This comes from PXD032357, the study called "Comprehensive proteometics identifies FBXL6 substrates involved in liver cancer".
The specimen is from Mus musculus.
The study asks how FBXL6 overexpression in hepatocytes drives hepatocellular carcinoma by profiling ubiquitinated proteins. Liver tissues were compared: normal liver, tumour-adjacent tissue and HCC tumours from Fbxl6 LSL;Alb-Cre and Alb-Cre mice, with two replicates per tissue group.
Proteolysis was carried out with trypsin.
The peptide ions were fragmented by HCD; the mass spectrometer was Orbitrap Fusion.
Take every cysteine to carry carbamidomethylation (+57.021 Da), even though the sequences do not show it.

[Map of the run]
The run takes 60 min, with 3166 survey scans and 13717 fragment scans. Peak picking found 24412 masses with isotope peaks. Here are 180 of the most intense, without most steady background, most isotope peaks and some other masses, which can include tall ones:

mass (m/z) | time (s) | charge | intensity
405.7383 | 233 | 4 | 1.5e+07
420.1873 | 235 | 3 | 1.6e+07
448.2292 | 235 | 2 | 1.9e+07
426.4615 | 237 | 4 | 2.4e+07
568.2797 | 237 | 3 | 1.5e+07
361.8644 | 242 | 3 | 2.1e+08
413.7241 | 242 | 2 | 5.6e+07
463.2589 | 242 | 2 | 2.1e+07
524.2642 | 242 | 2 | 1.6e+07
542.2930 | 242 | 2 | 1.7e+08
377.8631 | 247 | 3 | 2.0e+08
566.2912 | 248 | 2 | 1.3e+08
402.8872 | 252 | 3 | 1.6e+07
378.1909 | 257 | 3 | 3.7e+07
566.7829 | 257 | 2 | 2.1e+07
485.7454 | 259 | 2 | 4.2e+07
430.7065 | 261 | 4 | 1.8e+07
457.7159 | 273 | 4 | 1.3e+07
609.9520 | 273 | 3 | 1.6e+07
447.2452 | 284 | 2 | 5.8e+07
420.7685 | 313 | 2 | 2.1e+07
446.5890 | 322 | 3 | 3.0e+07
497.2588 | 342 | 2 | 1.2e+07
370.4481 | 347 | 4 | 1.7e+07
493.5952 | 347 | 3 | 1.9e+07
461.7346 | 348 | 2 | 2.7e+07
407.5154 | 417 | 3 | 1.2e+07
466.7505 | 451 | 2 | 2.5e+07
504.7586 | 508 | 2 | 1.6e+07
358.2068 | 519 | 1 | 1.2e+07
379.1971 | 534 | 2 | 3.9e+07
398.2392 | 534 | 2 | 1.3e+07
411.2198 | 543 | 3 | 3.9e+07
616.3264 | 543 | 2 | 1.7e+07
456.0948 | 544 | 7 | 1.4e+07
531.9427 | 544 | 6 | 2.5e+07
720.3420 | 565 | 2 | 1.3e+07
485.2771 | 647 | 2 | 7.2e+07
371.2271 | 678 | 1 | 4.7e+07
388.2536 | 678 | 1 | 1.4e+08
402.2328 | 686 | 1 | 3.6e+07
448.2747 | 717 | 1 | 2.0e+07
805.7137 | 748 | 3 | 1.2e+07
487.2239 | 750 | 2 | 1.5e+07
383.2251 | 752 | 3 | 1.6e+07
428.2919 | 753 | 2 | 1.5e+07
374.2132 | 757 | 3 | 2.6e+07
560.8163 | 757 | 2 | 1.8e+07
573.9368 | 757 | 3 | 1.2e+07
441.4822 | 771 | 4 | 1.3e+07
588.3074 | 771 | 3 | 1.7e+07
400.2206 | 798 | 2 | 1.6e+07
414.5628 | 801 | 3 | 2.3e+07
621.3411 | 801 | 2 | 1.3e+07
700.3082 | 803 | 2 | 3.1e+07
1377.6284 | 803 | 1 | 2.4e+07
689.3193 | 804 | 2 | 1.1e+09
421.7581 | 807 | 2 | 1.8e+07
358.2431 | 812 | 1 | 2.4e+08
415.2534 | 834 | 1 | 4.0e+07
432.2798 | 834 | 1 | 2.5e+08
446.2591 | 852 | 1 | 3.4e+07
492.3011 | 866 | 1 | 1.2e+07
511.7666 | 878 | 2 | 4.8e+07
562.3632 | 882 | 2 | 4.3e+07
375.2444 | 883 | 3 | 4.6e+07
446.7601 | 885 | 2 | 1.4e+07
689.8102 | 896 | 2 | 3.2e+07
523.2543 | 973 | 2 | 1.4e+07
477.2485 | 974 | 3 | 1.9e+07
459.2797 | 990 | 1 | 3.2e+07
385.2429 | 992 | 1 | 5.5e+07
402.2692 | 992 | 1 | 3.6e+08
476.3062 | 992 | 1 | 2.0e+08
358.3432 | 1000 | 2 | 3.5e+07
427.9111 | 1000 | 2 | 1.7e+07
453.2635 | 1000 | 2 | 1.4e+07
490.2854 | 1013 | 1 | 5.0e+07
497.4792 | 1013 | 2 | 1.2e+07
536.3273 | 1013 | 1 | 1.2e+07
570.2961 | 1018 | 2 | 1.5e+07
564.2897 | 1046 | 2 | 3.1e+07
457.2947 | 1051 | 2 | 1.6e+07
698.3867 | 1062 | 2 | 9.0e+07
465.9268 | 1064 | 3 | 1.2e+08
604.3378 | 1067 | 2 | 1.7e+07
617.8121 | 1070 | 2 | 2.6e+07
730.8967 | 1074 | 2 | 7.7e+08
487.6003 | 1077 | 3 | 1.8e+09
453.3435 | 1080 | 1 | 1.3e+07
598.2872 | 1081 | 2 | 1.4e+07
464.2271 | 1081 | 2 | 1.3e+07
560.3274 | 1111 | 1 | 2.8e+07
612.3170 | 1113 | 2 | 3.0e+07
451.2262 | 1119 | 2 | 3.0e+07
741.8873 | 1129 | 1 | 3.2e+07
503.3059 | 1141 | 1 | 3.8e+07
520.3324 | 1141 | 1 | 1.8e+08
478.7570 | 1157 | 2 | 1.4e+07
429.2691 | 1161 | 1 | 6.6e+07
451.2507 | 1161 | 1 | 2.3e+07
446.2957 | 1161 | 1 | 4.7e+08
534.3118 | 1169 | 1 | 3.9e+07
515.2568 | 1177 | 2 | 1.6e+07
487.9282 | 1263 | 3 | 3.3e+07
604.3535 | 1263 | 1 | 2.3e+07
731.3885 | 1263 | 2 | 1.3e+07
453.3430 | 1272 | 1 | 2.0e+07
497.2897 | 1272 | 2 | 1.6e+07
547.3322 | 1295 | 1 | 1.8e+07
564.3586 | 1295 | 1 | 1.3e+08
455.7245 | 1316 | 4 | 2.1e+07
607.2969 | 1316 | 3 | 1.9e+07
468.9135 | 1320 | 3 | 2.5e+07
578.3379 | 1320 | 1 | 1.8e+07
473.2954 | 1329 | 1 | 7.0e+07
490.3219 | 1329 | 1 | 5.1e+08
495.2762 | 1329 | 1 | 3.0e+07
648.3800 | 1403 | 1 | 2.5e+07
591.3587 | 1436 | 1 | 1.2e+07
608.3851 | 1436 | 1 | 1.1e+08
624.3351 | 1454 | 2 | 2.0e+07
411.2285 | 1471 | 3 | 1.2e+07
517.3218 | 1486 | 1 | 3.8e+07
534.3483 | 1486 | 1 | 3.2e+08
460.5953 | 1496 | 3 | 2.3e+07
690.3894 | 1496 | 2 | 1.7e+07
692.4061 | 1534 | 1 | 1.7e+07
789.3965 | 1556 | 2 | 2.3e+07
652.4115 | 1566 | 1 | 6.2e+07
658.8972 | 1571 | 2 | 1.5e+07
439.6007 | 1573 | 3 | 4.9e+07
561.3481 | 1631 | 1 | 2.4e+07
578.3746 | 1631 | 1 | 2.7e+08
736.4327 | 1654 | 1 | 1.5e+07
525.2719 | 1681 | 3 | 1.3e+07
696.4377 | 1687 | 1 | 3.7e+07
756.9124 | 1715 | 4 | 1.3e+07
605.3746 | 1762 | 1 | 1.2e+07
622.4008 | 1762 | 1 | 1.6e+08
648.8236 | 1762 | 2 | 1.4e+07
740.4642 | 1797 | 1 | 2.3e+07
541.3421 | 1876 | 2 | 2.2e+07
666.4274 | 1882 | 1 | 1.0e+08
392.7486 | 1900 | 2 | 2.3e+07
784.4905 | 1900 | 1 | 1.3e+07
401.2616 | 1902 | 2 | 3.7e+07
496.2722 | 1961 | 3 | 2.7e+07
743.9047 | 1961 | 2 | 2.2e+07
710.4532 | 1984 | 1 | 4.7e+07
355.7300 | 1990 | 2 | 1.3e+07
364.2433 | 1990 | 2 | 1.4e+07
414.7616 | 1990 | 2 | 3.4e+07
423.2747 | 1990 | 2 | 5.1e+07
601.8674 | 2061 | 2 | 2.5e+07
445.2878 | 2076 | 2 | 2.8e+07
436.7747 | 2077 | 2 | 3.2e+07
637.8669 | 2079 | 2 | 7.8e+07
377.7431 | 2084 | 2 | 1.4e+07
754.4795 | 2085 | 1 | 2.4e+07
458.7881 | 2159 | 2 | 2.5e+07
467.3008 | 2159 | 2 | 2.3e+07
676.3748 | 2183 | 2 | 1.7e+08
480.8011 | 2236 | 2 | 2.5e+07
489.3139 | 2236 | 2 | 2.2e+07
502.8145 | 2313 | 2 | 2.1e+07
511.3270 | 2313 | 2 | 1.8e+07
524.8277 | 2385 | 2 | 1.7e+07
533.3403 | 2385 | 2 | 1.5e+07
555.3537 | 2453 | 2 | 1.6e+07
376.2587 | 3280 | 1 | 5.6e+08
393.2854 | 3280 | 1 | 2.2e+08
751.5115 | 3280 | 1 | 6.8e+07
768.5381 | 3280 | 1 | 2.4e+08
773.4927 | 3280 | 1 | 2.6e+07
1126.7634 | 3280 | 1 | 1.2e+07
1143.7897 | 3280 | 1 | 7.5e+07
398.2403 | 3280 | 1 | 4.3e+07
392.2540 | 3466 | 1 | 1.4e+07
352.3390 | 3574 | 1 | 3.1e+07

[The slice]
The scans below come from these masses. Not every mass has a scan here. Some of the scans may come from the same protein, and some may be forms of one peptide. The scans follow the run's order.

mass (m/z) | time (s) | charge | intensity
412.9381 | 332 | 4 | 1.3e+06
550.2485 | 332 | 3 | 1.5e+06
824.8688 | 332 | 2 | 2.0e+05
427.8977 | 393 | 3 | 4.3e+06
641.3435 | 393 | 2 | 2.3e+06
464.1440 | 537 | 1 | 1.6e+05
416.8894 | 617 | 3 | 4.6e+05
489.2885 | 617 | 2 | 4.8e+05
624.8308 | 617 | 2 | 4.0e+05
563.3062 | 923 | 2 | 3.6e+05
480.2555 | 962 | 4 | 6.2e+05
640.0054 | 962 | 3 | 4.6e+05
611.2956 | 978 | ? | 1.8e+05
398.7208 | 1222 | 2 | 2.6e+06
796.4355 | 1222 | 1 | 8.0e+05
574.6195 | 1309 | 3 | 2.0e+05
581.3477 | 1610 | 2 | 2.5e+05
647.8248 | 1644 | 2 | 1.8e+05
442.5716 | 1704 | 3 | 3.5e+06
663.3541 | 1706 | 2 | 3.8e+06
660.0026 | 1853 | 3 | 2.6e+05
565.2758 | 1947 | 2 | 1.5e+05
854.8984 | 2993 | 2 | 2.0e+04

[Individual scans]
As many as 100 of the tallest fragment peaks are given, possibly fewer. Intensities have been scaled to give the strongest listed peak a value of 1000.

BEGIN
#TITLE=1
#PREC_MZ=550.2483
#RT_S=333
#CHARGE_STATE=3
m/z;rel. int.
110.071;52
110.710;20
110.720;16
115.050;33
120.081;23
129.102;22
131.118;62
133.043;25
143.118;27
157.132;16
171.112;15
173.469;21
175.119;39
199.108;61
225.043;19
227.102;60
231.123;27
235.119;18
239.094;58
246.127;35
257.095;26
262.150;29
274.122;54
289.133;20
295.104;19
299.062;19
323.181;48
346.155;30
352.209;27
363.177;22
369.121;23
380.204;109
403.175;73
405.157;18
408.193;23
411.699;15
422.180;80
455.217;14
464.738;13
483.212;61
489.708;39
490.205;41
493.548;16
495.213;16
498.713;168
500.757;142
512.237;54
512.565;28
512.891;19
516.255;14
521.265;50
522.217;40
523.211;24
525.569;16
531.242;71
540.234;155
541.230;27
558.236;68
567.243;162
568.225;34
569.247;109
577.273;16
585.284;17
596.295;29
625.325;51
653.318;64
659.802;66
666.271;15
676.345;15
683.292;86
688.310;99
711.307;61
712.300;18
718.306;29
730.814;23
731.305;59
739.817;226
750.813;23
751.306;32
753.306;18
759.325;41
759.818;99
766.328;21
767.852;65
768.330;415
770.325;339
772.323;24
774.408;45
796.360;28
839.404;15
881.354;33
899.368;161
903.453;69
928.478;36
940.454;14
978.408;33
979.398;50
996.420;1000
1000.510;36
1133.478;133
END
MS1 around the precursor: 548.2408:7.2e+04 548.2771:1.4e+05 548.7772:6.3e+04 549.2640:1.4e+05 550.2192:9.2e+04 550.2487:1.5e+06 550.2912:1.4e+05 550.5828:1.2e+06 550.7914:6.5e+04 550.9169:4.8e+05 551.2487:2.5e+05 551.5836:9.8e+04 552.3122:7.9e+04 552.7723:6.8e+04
Interpretation: ICK[GG]HPESNFCSR - almost certain
Protein: Alcohol dehydrogenase 1 (Adh1, P00329)
Peak labels:
175.119,y1
262.150,y2
422.180,y3
569.247,y4
683.292,y5
770.325,y6
899.368,y7
996.420,y8
498.713,y8^2
1133.478,y9
567.243,y9^2
688.310,y10^2
768.330,y11^2
274.122,b2
516.255,b3
653.318,b4
405.157,y3-NH3
666.271,y5-NH3
881.354,y7-H2O
978.408,y8-H2O
979.398,y8-NH3
489.708,y8-H2O^2
490.205,y8-NH3^2
558.236,y9-H2O^2
759.325,y11-H2O^2
759.818,y11-NH3^2
246.127,a2
625.325,a4
199.108,int. PE-CO
227.102,int. PE
235.119,int. HP
352.209,int. K[GG]H-CO
380.204,int. K[GG]H
403.175,int. CK[GG]
540.234,int. CK[GG]H
110.071,imm(H)
120.081,imm(F)
133.043,imm(C(cam))

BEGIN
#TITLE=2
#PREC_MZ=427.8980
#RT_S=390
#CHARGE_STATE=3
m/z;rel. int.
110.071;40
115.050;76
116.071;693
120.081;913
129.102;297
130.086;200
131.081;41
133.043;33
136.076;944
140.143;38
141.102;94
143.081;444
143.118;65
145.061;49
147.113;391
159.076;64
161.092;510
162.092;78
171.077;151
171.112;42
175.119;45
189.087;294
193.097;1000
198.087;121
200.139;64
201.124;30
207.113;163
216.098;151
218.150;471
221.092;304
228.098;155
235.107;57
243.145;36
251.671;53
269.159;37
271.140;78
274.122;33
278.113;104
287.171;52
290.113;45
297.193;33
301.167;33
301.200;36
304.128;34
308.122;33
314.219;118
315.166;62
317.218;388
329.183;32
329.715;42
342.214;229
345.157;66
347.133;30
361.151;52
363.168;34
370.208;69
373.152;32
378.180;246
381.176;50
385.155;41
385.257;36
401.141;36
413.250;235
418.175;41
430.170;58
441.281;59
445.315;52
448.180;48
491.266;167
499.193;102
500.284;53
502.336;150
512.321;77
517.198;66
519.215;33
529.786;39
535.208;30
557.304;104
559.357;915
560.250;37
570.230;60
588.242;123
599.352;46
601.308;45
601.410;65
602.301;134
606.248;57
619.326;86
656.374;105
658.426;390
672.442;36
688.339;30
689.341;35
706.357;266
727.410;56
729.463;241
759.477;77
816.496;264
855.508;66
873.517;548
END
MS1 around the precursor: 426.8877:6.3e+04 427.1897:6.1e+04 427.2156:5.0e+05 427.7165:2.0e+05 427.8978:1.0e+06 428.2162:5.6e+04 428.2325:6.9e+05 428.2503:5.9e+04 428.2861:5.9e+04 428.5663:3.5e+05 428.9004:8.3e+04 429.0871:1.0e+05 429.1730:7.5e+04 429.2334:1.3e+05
Interpretation: STGYGSAVK[GG]VAK - almost certain
Protein: Alcohol dehydrogenase 1 (Adh1, P00329)
Peak labels:
147.113,y1
218.150,y2
317.218,y3
559.357,y4
658.426,y5
329.715,y5^2
729.463,y6
816.496,y7
873.517,y8
189.087,b2
129.102,y1-H2O
130.086,y1-NH3
200.139,y2-H2O
201.124,y2-NH3
855.508,y8-H2O
171.077,b2-H2O
228.098,b3-H2O
448.180,b5-H2O
606.248,b7-H2O
161.092,a2
131.081,int. TG-CO
143.118,int. AV-CO
145.061,int. GS
159.076,int. TG
171.112,int. AV
193.097,int. GY-CO
198.087,int. GSA-H2O
216.098,int. GSA
221.092,int. GY
278.113,int. GYG
290.113,int. YGS-H2O
308.122,int. YGS
314.219,int. VK[GG]-CO
315.166,int. GSAV
342.214,int. VK[GG]
413.250,int. AVK[GG]
441.281,int. VK[GG]V
500.284,int. SAVK[GG]
512.321,int. AVK[GG]V
136.076,imm(Y)

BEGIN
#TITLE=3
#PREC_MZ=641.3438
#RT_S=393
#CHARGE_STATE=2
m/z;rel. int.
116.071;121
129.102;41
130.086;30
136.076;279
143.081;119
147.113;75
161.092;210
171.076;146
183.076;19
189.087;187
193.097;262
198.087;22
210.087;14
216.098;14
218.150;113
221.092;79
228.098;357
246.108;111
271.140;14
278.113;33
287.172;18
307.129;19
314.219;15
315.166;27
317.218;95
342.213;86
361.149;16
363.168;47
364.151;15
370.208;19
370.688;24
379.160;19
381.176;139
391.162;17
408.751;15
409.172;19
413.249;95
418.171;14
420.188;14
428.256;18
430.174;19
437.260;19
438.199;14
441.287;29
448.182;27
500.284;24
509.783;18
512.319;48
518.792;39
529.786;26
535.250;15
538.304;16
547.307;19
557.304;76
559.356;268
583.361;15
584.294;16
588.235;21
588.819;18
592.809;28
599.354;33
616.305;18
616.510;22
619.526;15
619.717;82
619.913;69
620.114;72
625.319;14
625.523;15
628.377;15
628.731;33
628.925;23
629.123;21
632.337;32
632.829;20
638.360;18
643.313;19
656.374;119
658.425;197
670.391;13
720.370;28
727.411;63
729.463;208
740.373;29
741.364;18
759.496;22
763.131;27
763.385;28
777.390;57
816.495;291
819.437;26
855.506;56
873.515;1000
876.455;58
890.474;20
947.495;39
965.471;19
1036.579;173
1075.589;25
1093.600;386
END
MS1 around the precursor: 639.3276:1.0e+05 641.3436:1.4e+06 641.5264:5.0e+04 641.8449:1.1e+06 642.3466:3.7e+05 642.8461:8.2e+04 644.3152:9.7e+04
The same neutral mass as scan 2, at another charge and at about the same time. Recurring here: scan 2's y1, y2, y3, y4, y5, y6, y7 and y8.
Interpretation: STGYGSAVK[GG]VAK - almost certain
Protein: Alcohol dehydrogenase 1 (Adh1, P00329)
Peak labels:
147.113,y1
218.150,y2
317.218,y3
559.356,y4
658.425,y5
729.463,y6
816.495,y7
408.751,y7^2
873.515,y8
437.260,y8^2
1036.579,y9
518.792,y9^2
1093.600,y10
547.307,y10^2
189.087,b2
246.108,b3
409.172,b4
965.471,b9
129.102,y1-H2O
130.086,y1-NH3
855.506,y8-H2O
428.256,y8-H2O^2
509.783,y9-H2O^2
1075.589,y10-H2O
538.304,y10-H2O^2
588.819,y11-H2O^2
171.076,b2-H2O
228.098,b3-H2O
391.162,b4-H2O
448.182,b5-H2O
161.092,a2
381.176,a4
632.337,p-H2O^2
632.829,p-NH3^2
193.097,int. GY-CO
198.087,int. GSA-H2O
216.098,int. GSA
221.092,int. GY
278.113,int. GYG
314.219,int. VK[GG]-CO
315.166,int. GSAV
342.213,int. VK[GG]
379.160,int. TGYG
413.249,int. AVK[GG]
500.284,int. SAVK[GG]
512.319,int. AVK[GG]V
136.076,imm(Y)

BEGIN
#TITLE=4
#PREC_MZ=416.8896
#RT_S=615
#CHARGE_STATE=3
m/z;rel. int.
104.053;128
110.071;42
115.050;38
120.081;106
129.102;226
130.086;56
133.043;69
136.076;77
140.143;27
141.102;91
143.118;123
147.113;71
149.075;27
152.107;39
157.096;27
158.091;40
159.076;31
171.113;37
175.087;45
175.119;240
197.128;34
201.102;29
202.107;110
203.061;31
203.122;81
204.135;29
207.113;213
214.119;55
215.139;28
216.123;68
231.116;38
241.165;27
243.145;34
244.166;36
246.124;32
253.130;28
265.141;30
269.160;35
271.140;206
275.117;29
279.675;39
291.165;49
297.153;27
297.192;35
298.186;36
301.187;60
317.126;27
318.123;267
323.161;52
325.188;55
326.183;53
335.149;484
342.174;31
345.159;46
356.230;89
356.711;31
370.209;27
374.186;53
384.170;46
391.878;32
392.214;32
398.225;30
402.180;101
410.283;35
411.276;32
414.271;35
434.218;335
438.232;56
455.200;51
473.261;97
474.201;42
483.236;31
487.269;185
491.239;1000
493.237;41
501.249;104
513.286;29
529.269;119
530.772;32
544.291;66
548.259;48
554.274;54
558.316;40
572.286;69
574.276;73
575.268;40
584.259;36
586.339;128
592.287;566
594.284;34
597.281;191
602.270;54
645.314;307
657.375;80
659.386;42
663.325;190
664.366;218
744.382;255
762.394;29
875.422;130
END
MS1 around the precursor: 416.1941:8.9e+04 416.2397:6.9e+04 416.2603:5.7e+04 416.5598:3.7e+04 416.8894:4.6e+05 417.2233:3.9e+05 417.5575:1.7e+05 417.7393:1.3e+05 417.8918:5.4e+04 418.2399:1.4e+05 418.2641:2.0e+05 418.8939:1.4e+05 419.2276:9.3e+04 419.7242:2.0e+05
Interpretation: IK[GG]MVATGVCR - almost certain
Protein: Alcohol dehydrogenase 1 (Adh1, P00329)
Peak labels:
175.119,y1
335.149,y2
434.218,y3
491.239,y4
246.124,y4^2
592.287,y5
663.325,y6
762.394,y7
356.230,b2
487.269,b3
586.339,b4
657.375,b5
158.091,y1-NH3
318.123,y2-NH3
574.276,y5-H2O
645.314,y6-H2O
323.161,y6-H2O^2
744.382,y7-H2O
875.422,y8-H2O
129.102,int. GV-CO
143.118,int. VA-CO
157.096,int. GV
159.076,int. TG
171.113,int. VA
203.122,int. MV-CO
231.116,int. MV
317.126,int. GVC
374.186,int. K[GG]M
544.291,int. K[GG]MVA
104.053,imm(M)
133.043,imm(C(cam))

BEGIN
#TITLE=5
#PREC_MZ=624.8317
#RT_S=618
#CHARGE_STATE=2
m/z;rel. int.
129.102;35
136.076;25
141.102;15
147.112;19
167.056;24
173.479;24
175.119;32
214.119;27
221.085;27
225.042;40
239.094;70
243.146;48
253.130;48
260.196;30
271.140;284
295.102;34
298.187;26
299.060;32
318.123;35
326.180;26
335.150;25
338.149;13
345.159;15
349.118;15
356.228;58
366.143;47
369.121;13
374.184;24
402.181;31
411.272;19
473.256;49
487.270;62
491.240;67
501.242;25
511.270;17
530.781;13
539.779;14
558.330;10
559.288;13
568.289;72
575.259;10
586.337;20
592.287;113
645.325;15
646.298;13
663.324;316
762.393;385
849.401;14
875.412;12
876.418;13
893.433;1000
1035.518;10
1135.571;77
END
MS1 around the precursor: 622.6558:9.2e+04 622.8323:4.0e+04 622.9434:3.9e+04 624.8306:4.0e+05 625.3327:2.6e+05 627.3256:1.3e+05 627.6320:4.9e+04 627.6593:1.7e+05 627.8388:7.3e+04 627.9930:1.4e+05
Same neutral mass as scan 4, at another charge and at about the same time. The peaks in common include scan 4's b3, b4, y1, y2, y4, y5, y6 and y7.
Interpretation: IK[GG]MVATGVCR - almost certain
Protein: Alcohol dehydrogenase 1 (Adh1, P00329)
Peak labels:
175.119,y1
335.150,y2
491.240,y4
592.287,y5
663.324,y6
762.393,y7
893.433,y8
1135.571,y9
568.289,y9^2
356.228,b2
487.270,b3
586.337,b4
318.123,y2-NH3
575.259,y5-NH3
646.298,y6-NH3
559.288,y9-H2O^2
374.184,int. K[GG]M
473.256,int. K[GG]MV

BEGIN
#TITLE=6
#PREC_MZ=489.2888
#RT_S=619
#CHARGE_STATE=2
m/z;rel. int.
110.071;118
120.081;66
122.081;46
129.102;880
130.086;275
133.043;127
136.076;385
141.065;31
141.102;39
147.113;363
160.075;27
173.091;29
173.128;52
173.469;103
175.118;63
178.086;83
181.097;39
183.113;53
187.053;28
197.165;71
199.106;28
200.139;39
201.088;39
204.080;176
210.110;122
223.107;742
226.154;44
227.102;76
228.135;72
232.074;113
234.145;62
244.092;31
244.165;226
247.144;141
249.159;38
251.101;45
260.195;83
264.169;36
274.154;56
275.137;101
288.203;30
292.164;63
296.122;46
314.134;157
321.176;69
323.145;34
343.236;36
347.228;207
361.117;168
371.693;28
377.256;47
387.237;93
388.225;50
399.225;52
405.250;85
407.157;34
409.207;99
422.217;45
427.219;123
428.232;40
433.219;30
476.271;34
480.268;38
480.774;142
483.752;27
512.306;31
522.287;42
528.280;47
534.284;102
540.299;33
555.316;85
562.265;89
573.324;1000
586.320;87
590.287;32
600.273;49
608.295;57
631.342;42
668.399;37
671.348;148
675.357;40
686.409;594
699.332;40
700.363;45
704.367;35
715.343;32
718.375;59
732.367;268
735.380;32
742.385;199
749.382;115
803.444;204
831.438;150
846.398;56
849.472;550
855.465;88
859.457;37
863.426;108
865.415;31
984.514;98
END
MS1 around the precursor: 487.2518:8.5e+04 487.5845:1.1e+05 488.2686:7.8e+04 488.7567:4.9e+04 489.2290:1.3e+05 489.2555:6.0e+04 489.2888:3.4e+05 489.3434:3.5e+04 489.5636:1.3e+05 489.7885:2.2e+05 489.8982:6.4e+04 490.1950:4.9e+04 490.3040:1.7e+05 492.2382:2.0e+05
Interpretation: KYLPESLK - almost certain
Protein: Glycine N-acyltransferase (Glyat, Q91XE0) (or a close relative)
Peak labels:
147.113,y1
260.195,y2
347.228,y3
476.271,y4
573.324,y5
686.409,y6
849.472,y7
292.164,b2
405.250,b3
631.342,b5
718.375,b6
129.102,y1-H2O
130.086,y1-NH3
555.316,y5-H2O
668.399,y6-H2O
274.154,b2-H2O
275.137,b2-NH3
387.237,b3-H2O
388.225,b3-NH3
700.363,b6-H2O
264.169,a2
377.256,a3
480.774,p-NH3^2
296.122,int. PES-H2O
314.134,int. PES
427.219,int. LPES
136.076,imm(Y)
Probably co-isolated: RFEELGVK, 2+, precursor 489.27. Ions: b3 433.219, b4 562.265, b6 732.367, b7 831.438

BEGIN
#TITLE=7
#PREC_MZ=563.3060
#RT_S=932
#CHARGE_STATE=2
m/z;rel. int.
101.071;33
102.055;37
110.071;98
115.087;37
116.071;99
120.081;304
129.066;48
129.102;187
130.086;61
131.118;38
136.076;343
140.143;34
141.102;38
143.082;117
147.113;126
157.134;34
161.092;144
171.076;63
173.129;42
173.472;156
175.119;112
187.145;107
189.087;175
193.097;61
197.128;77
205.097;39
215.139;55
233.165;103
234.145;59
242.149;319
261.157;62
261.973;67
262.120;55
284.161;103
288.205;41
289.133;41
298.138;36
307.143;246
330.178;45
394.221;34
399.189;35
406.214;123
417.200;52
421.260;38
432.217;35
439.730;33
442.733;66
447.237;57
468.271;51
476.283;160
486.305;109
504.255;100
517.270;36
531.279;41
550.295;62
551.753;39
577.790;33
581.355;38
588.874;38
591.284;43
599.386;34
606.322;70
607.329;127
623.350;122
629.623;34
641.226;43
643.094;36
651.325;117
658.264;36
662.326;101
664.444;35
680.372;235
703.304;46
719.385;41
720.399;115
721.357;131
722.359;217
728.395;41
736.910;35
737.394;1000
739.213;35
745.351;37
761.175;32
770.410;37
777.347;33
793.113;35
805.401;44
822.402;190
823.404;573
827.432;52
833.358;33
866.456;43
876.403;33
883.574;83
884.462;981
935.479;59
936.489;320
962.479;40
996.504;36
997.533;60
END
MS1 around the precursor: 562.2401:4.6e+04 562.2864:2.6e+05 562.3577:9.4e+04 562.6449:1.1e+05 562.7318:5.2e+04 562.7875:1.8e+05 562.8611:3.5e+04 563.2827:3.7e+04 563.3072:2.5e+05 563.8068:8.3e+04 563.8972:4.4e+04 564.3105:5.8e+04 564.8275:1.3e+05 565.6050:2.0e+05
Interpretation: GAIFGGFK[GG]SK - almost certain
Protein: Alcohol dehydrogenase 1 (Adh1, P00329)
Peak labels:
147.113,y1
234.145,y2
476.283,y3
623.350,y4
680.372,y5
737.394,y6
884.462,y7
442.733,y7^2
129.066,b2
242.149,b3
129.102,y1-H2O
130.086,y1-NH3
606.322,y4-NH3
719.385,y6-H2O
866.456,y7-H2O
962.479,b9-NH3
101.071,a2
262.120,int. FGG
447.237,int. GFK[GG]
504.255,int. GGFK[GG]
120.081,imm(F)

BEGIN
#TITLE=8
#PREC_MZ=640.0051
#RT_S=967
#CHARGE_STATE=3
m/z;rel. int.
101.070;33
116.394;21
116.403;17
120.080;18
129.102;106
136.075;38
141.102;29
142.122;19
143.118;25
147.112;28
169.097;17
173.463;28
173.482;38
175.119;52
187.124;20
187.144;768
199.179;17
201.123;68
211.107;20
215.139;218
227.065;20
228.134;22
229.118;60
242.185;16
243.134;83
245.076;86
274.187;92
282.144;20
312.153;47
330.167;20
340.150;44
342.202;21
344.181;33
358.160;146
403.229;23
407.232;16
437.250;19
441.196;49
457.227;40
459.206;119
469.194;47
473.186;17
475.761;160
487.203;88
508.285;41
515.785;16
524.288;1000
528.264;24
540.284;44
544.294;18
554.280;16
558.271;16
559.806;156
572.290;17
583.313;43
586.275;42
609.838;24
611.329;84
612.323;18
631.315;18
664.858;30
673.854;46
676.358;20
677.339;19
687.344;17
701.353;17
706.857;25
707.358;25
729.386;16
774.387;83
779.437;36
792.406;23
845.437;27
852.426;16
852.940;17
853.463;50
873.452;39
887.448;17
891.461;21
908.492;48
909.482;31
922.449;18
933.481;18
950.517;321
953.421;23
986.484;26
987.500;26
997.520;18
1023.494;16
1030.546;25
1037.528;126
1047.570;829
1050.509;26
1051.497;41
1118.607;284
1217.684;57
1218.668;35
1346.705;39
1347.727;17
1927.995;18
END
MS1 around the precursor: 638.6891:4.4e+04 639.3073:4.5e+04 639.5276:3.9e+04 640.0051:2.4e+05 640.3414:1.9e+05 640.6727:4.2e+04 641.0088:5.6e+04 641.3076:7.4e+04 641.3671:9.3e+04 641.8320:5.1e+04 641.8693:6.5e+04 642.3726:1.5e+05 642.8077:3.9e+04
Interpretation: TIEDIEVAPPK[GG]AHEVR - almost certain
Protein: Alcohol dehydrogenase 1 (Adh1, P00329)
Peak labels:
175.119,y1
274.187,y2
403.229,y3
540.284,y4
611.329,y5
853.463,y6
950.517,y7
475.761,y7^2
1047.570,y8
524.288,y8^2
1118.607,y9
559.806,y9^2
1217.684,y10
1346.705,y11
673.854,y11^2
215.139,b2
344.181,b3
459.206,b4
572.290,b5
933.481,y7-NH3
1030.546,y8-NH3
664.858,y11-H2O^2
441.196,b4-H2O
554.280,b5-H2O
187.144,a2
544.294,a5
141.102,int. AP-CO
169.097,int. AP
201.123,int. DI-CO
227.065,int. ED-H2O
229.118,int. DI
243.134,int. IE
245.076,int. ED
340.150,int. IED-H2O
342.202,int. IEV
358.160,int. IED
437.250,int. PPK[GG]
457.227,int. DIEV
487.203,int. EDIE
508.285,int. APPK[GG]
677.339,int. PK[GG]AHE
774.387,int. PPK[GG]AHE

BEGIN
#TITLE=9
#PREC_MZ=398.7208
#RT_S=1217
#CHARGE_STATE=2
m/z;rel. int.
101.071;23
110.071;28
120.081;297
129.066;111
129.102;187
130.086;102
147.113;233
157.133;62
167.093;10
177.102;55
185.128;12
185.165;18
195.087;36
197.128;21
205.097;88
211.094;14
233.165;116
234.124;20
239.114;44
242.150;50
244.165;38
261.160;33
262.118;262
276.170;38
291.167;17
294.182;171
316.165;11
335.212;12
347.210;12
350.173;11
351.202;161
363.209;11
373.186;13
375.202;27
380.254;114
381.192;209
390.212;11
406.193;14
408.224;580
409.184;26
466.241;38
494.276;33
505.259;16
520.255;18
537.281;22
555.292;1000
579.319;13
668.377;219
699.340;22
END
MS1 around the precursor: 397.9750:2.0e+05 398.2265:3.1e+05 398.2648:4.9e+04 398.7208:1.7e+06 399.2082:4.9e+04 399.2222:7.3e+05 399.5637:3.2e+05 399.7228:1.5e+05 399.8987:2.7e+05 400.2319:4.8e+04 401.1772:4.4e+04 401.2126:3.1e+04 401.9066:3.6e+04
Against scan 7, the neutral mass is about 329.17 Da lighter. Recurring here: scan 7's b2, b3 and y1. Moved by the same mass: that scan's y4 to 294.182 (y2 here), y5 to 351.202 (y3 here), y6 to 408.224 (y4 here), y7 to 555.292 (y5 here).
Interpretation: GAIFGGFK - almost certain
Protein: Alcohol dehydrogenase 1 (Adh1, P00329)
Peak labels:
147.113,y1
294.182,y2
351.202,y3
408.224,y4
555.292,y5
668.377,y6
129.066,b2
242.150,b3
129.102,y1-H2O
130.086,y1-NH3
276.170,y2-H2O
101.071,a2
390.212,p-NH3^2
157.133,int. AI-CO
177.102,int. FG-CO
185.128,int. AI
205.097,int. FG
233.165,int. IF-CO
261.160,int. IF
262.118,int. FGG
375.202,int. IFGG
409.184,int. FGGF
120.081,imm(F)

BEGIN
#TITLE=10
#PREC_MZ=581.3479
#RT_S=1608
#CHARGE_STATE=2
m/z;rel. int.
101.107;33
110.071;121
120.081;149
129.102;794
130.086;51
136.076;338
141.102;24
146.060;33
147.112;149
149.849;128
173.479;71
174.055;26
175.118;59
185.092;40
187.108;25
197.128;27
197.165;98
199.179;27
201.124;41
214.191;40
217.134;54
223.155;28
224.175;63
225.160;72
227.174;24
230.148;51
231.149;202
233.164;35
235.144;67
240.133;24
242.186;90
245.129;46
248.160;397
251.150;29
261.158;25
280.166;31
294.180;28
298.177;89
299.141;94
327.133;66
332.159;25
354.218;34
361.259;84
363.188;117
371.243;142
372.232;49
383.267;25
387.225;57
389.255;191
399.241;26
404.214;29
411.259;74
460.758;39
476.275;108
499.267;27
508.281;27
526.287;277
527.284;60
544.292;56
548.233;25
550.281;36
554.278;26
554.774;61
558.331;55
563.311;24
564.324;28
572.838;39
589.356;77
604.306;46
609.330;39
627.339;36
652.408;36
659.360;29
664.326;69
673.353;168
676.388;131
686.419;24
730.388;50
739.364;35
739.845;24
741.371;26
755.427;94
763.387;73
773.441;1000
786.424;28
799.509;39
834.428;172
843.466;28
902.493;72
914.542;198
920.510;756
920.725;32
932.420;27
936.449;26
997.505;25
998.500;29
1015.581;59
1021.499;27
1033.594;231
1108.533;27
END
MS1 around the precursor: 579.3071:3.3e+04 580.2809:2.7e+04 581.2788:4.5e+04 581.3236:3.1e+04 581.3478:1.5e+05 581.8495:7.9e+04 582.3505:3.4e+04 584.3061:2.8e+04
Interpretation: KLFPSLLDTK - almost certain
Protein: Glycine N-acyltransferase (Glyat, Q91XE0)
Peak labels:
147.112,y1
248.160,y2
363.188,y3
476.275,y4
589.356,y5
676.388,y6
773.441,y7
387.225,y7^2
920.510,y8
460.758,y8^2
1033.594,y9
242.186,b2
389.255,b3
686.419,b6
799.509,b7
914.542,b8
1015.581,b9
129.102,y1-H2O
130.086,y1-NH3
230.148,y2-H2O
659.360,y6-NH3
755.427,y7-H2O
902.493,y8-H2O
224.175,b2-H2O
225.160,b2-NH3
371.243,b3-H2O
372.232,b3-NH3
101.107,a1
214.191,a2
361.259,a3
572.838,p-NH3^2
185.092,int. PS
199.179,int. LL-CO
201.124,int. SL
217.134,int. FP-CO
227.174,int. LL
233.164,int. LF-CO
245.129,int. FP
261.158,int. LF
280.166,int. PSL-H2O
298.177,int. PSL
332.159,int. FPS
411.259,int. PSLL
526.287,int. PSLLD
627.339,int. PSLLDT
120.081,imm(F)

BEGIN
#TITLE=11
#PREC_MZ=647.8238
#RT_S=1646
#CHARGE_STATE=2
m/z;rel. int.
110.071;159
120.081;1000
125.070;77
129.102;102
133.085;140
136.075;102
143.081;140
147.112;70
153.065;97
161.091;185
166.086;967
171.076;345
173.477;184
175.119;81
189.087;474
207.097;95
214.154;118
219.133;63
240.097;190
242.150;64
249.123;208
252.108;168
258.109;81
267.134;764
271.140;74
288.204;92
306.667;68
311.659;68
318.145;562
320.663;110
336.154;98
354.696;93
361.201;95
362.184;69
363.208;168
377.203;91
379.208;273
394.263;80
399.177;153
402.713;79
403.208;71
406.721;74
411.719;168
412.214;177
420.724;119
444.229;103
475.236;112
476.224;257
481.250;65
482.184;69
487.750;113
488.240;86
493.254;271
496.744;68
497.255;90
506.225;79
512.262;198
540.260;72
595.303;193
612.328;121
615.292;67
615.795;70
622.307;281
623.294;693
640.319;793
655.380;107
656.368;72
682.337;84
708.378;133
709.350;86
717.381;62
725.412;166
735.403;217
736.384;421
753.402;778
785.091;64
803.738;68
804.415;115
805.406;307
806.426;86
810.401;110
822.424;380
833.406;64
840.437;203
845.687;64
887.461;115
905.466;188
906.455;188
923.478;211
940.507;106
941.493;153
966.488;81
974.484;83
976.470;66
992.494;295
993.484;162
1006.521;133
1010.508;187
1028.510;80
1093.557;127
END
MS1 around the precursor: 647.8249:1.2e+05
Interpretation: QIHNFISTSTF - almost certain
Protein: Alcohol dehydrogenase 1 (Adh1, P00329)
Peak labels:
166.086,y1
267.134,y2
242.150,b2
379.208,b3
493.254,b4
640.319,b5
320.663,b5^2
753.402,b6
377.203,b6^2
840.437,b7
420.724,b7^2
941.493,b8
1028.510,b9
249.123,y2-H2O
336.154,y3-H2O
361.201,b3-H2O
362.184,b3-NH3
475.236,b4-H2O
476.224,b4-NH3
622.307,b5-H2O
623.294,b5-NH3
311.659,b5-H2O^2
735.403,b6-H2O
736.384,b6-NH3
822.424,b7-H2O
411.719,b7-H2O^2
412.214,b7-NH3^2
923.478,b8-H2O
1010.508,b9-H2O
214.154,a2
612.328,a5
725.412,a6
161.091,int. ST-CO
171.076,int. ST-H2O
189.087,int. ST
252.108,int. HN
399.177,int. HNF
512.262,int. IHNF
110.071,imm(H)
120.081,imm(F)

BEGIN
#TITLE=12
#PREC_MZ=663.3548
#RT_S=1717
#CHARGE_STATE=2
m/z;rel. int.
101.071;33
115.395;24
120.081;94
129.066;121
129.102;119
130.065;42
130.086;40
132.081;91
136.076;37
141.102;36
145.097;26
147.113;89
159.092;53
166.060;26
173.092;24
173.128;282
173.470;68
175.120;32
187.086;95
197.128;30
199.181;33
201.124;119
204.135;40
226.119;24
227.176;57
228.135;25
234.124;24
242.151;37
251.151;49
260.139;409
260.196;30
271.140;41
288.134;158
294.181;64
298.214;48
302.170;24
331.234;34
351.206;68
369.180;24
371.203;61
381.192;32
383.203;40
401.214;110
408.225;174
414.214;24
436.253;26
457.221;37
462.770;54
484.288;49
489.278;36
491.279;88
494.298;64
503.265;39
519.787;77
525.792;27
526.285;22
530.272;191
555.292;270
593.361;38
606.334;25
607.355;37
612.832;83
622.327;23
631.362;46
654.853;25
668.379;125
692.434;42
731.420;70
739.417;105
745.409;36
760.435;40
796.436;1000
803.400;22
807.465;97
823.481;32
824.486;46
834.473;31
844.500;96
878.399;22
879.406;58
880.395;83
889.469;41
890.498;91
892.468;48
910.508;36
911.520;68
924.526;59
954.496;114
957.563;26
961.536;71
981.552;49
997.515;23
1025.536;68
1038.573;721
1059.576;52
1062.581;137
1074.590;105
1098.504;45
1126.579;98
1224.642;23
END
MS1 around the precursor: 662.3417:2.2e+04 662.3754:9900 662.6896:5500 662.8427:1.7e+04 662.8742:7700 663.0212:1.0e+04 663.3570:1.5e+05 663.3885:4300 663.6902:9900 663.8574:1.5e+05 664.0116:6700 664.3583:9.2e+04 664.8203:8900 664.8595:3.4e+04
Relative to scan 9, this peptide measures about 529.27 Da heavier. Shared peaks include that scan's y1, y2, y3, y4, y5 and y6.
Interpretation: TWK[GG]GAIFGGFK - almost certain
Protein: Alcohol dehydrogenase 1 (Adh1, P00329)
Peak labels:
147.113,y1
294.181,y2
351.206,y3
408.225,y4
555.292,y5
668.379,y6
739.417,y7
796.436,y8
1038.573,y9
519.787,y9^2
1224.642,y10
612.832,y10^2
288.134,b2
530.272,b3
129.102,y1-H2O
130.086,y1-NH3
260.139,a2
101.071,int. GA-CO
129.066,int. GA
242.151,int. GAI
371.203,int. K[GG]GA
484.288,int. K[GG]GAI
120.081,imm(F)
159.092,imm(W)
Probably co-isolated: TVTAM[Oxidation]DVVYALK, 2+, precursor 663.85. Ions: b2 201.124, y2 260.196, b3 302.170, y3 331.234, y4 494.298, y6 692.434, y7 807.465, y8 954.496, y9 1025.536, y10 1126.579

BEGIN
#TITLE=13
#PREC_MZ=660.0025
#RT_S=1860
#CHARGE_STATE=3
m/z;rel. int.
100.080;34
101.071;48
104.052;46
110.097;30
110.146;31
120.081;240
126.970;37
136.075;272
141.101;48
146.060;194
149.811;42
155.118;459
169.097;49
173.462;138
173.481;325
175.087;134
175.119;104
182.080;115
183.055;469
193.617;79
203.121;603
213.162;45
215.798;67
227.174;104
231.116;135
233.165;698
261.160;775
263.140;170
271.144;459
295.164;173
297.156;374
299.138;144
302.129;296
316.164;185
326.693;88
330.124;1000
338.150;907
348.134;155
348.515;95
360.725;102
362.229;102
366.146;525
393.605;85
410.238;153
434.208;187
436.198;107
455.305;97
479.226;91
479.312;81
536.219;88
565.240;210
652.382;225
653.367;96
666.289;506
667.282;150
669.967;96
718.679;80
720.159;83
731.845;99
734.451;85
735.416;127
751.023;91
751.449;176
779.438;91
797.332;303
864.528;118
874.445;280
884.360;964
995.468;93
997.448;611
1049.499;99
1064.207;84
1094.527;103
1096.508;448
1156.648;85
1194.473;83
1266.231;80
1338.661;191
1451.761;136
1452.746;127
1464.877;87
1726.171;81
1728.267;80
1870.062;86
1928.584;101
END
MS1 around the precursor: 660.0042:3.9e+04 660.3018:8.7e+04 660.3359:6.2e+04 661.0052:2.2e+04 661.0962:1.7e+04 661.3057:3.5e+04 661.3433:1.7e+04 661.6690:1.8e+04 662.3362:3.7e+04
Interpretation: VMPAQLK[GG]VLSMTETCR - almost certain
Protein: 26S proteasome non-ATPase regulatory subunit 1 (Psmd1, Q3TXS7)
Peak labels:
175.119,y1
436.198,y3
565.240,y4
666.289,y5
797.332,y6
884.360,y7
997.448,y8
1096.508,y9
1338.661,y10
874.445,y14^2
231.116,b2
203.121,a2
297.156,int. PAQ
410.238,int. PAQL
652.382,int. PAQLK[GG]
751.449,int. PAQLK[GG]V
101.071,imm(Q)
104.052,imm(M)

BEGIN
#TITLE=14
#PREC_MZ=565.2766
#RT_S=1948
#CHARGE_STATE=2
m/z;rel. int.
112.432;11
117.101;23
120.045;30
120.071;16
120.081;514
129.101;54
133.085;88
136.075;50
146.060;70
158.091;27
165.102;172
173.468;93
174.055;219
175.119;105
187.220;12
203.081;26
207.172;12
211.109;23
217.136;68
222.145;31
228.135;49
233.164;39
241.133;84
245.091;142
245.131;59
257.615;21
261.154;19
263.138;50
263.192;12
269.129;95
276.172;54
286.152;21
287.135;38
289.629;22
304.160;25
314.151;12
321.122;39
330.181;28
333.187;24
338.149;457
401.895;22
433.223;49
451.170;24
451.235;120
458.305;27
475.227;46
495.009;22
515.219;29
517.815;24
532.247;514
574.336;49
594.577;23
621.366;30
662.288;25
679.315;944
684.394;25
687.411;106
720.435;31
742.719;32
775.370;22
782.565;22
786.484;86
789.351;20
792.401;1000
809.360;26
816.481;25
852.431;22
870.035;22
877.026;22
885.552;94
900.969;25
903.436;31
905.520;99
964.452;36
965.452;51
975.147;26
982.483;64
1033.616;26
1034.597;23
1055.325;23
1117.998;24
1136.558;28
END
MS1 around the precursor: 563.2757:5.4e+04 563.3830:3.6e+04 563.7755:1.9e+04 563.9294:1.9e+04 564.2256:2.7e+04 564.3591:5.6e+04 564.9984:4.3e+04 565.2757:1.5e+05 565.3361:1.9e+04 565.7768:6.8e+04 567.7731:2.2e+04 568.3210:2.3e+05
Interpretation: FW[Trp->Kynurenin]LFGGNER - highly likely
Protein: Glycine N-acyltransferase (Glyat, Q91XE0)
Peak labels:
175.119,y1
304.160,y2
475.227,y4
532.247,y5
679.315,y6
792.401,y7
982.483,y8
338.149,b2
451.235,b3
158.091,y1-NH3
286.152,y2-H2O
287.135,y2-NH3
515.219,y5-NH3
662.288,y6-NH3
775.370,y7-NH3
964.452,y8-H2O
965.452,y8-NH3
433.223,b3-H2O
809.360,b7-NH3
120.081,imm(F)

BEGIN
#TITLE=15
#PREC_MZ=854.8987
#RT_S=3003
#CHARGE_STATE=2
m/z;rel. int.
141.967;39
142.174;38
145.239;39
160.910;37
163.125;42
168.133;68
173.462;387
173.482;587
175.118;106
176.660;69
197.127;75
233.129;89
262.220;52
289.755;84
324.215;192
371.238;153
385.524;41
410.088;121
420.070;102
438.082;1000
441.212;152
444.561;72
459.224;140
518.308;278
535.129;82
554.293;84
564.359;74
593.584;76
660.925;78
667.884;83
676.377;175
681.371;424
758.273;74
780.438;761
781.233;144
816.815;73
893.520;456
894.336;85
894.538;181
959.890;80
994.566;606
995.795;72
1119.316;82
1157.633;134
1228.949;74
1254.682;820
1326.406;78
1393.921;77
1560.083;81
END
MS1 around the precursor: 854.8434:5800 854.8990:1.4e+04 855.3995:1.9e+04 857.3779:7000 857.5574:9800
Interpretation: unidentified

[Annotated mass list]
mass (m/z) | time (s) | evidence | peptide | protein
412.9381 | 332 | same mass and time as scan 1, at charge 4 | ICK[GG]HPESNFCSR | Adh1
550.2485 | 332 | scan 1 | ICK[GG]HPESNFCSR | Adh1
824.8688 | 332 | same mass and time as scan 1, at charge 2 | ICK[GG]HPESNFCSR | Adh1
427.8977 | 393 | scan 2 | STGYGSAVK[GG]VAK | Adh1
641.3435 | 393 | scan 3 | STGYGSAVK[GG]VAK | Adh1
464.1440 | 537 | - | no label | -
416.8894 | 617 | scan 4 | IK[GG]MVATGVCR | Adh1
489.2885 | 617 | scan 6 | KYLPESLK | Glyat (or a close relative)
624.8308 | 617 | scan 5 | IK[GG]MVATGVCR | Adh1
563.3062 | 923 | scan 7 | GAIFGGFK[GG]SK | Adh1
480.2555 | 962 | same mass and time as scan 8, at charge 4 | TIEDIEVAPPK[GG]AHEVR | Adh1
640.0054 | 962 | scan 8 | TIEDIEVAPPK[GG]AHEVR | Adh1
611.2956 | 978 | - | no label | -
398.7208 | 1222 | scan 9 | GAIFGGFK | Adh1
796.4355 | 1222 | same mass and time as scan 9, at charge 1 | GAIFGGFK | Adh1
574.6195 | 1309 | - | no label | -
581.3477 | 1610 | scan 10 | KLFPSLLDTK | Glyat
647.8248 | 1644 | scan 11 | QIHNFISTSTF | Adh1
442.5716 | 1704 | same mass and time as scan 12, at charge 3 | TWK[GG]GAIFGGFK | Adh1
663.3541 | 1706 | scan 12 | TWK[GG]GAIFGGFK | Adh1
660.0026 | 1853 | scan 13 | VMPAQLK[GG]VLSMTETCR | Psmd1
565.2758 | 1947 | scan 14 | FW[Trp->Kynurenin]LFGGNER | Glyat
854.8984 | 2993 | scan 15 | no label | -

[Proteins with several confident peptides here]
- Scans 1, 2, 3, 4, 5, 7, 8, 9, 11 and 12: 8 peptides of Alcohol dehydrogenase 1 (Adh1, P00329). These scans cover residues 23-48, 103-114, 137-147, 178-189 and 314-326 of its 375 residues.
- Scans 6, 10 and 14: 3 peptides of Glycine N-acyltransferase (Glyat, Q91XE0). These scans cover residues 20-27, 142-151 and 184-192 of its 296 residues. 1 of the peptides could also come from a close relative.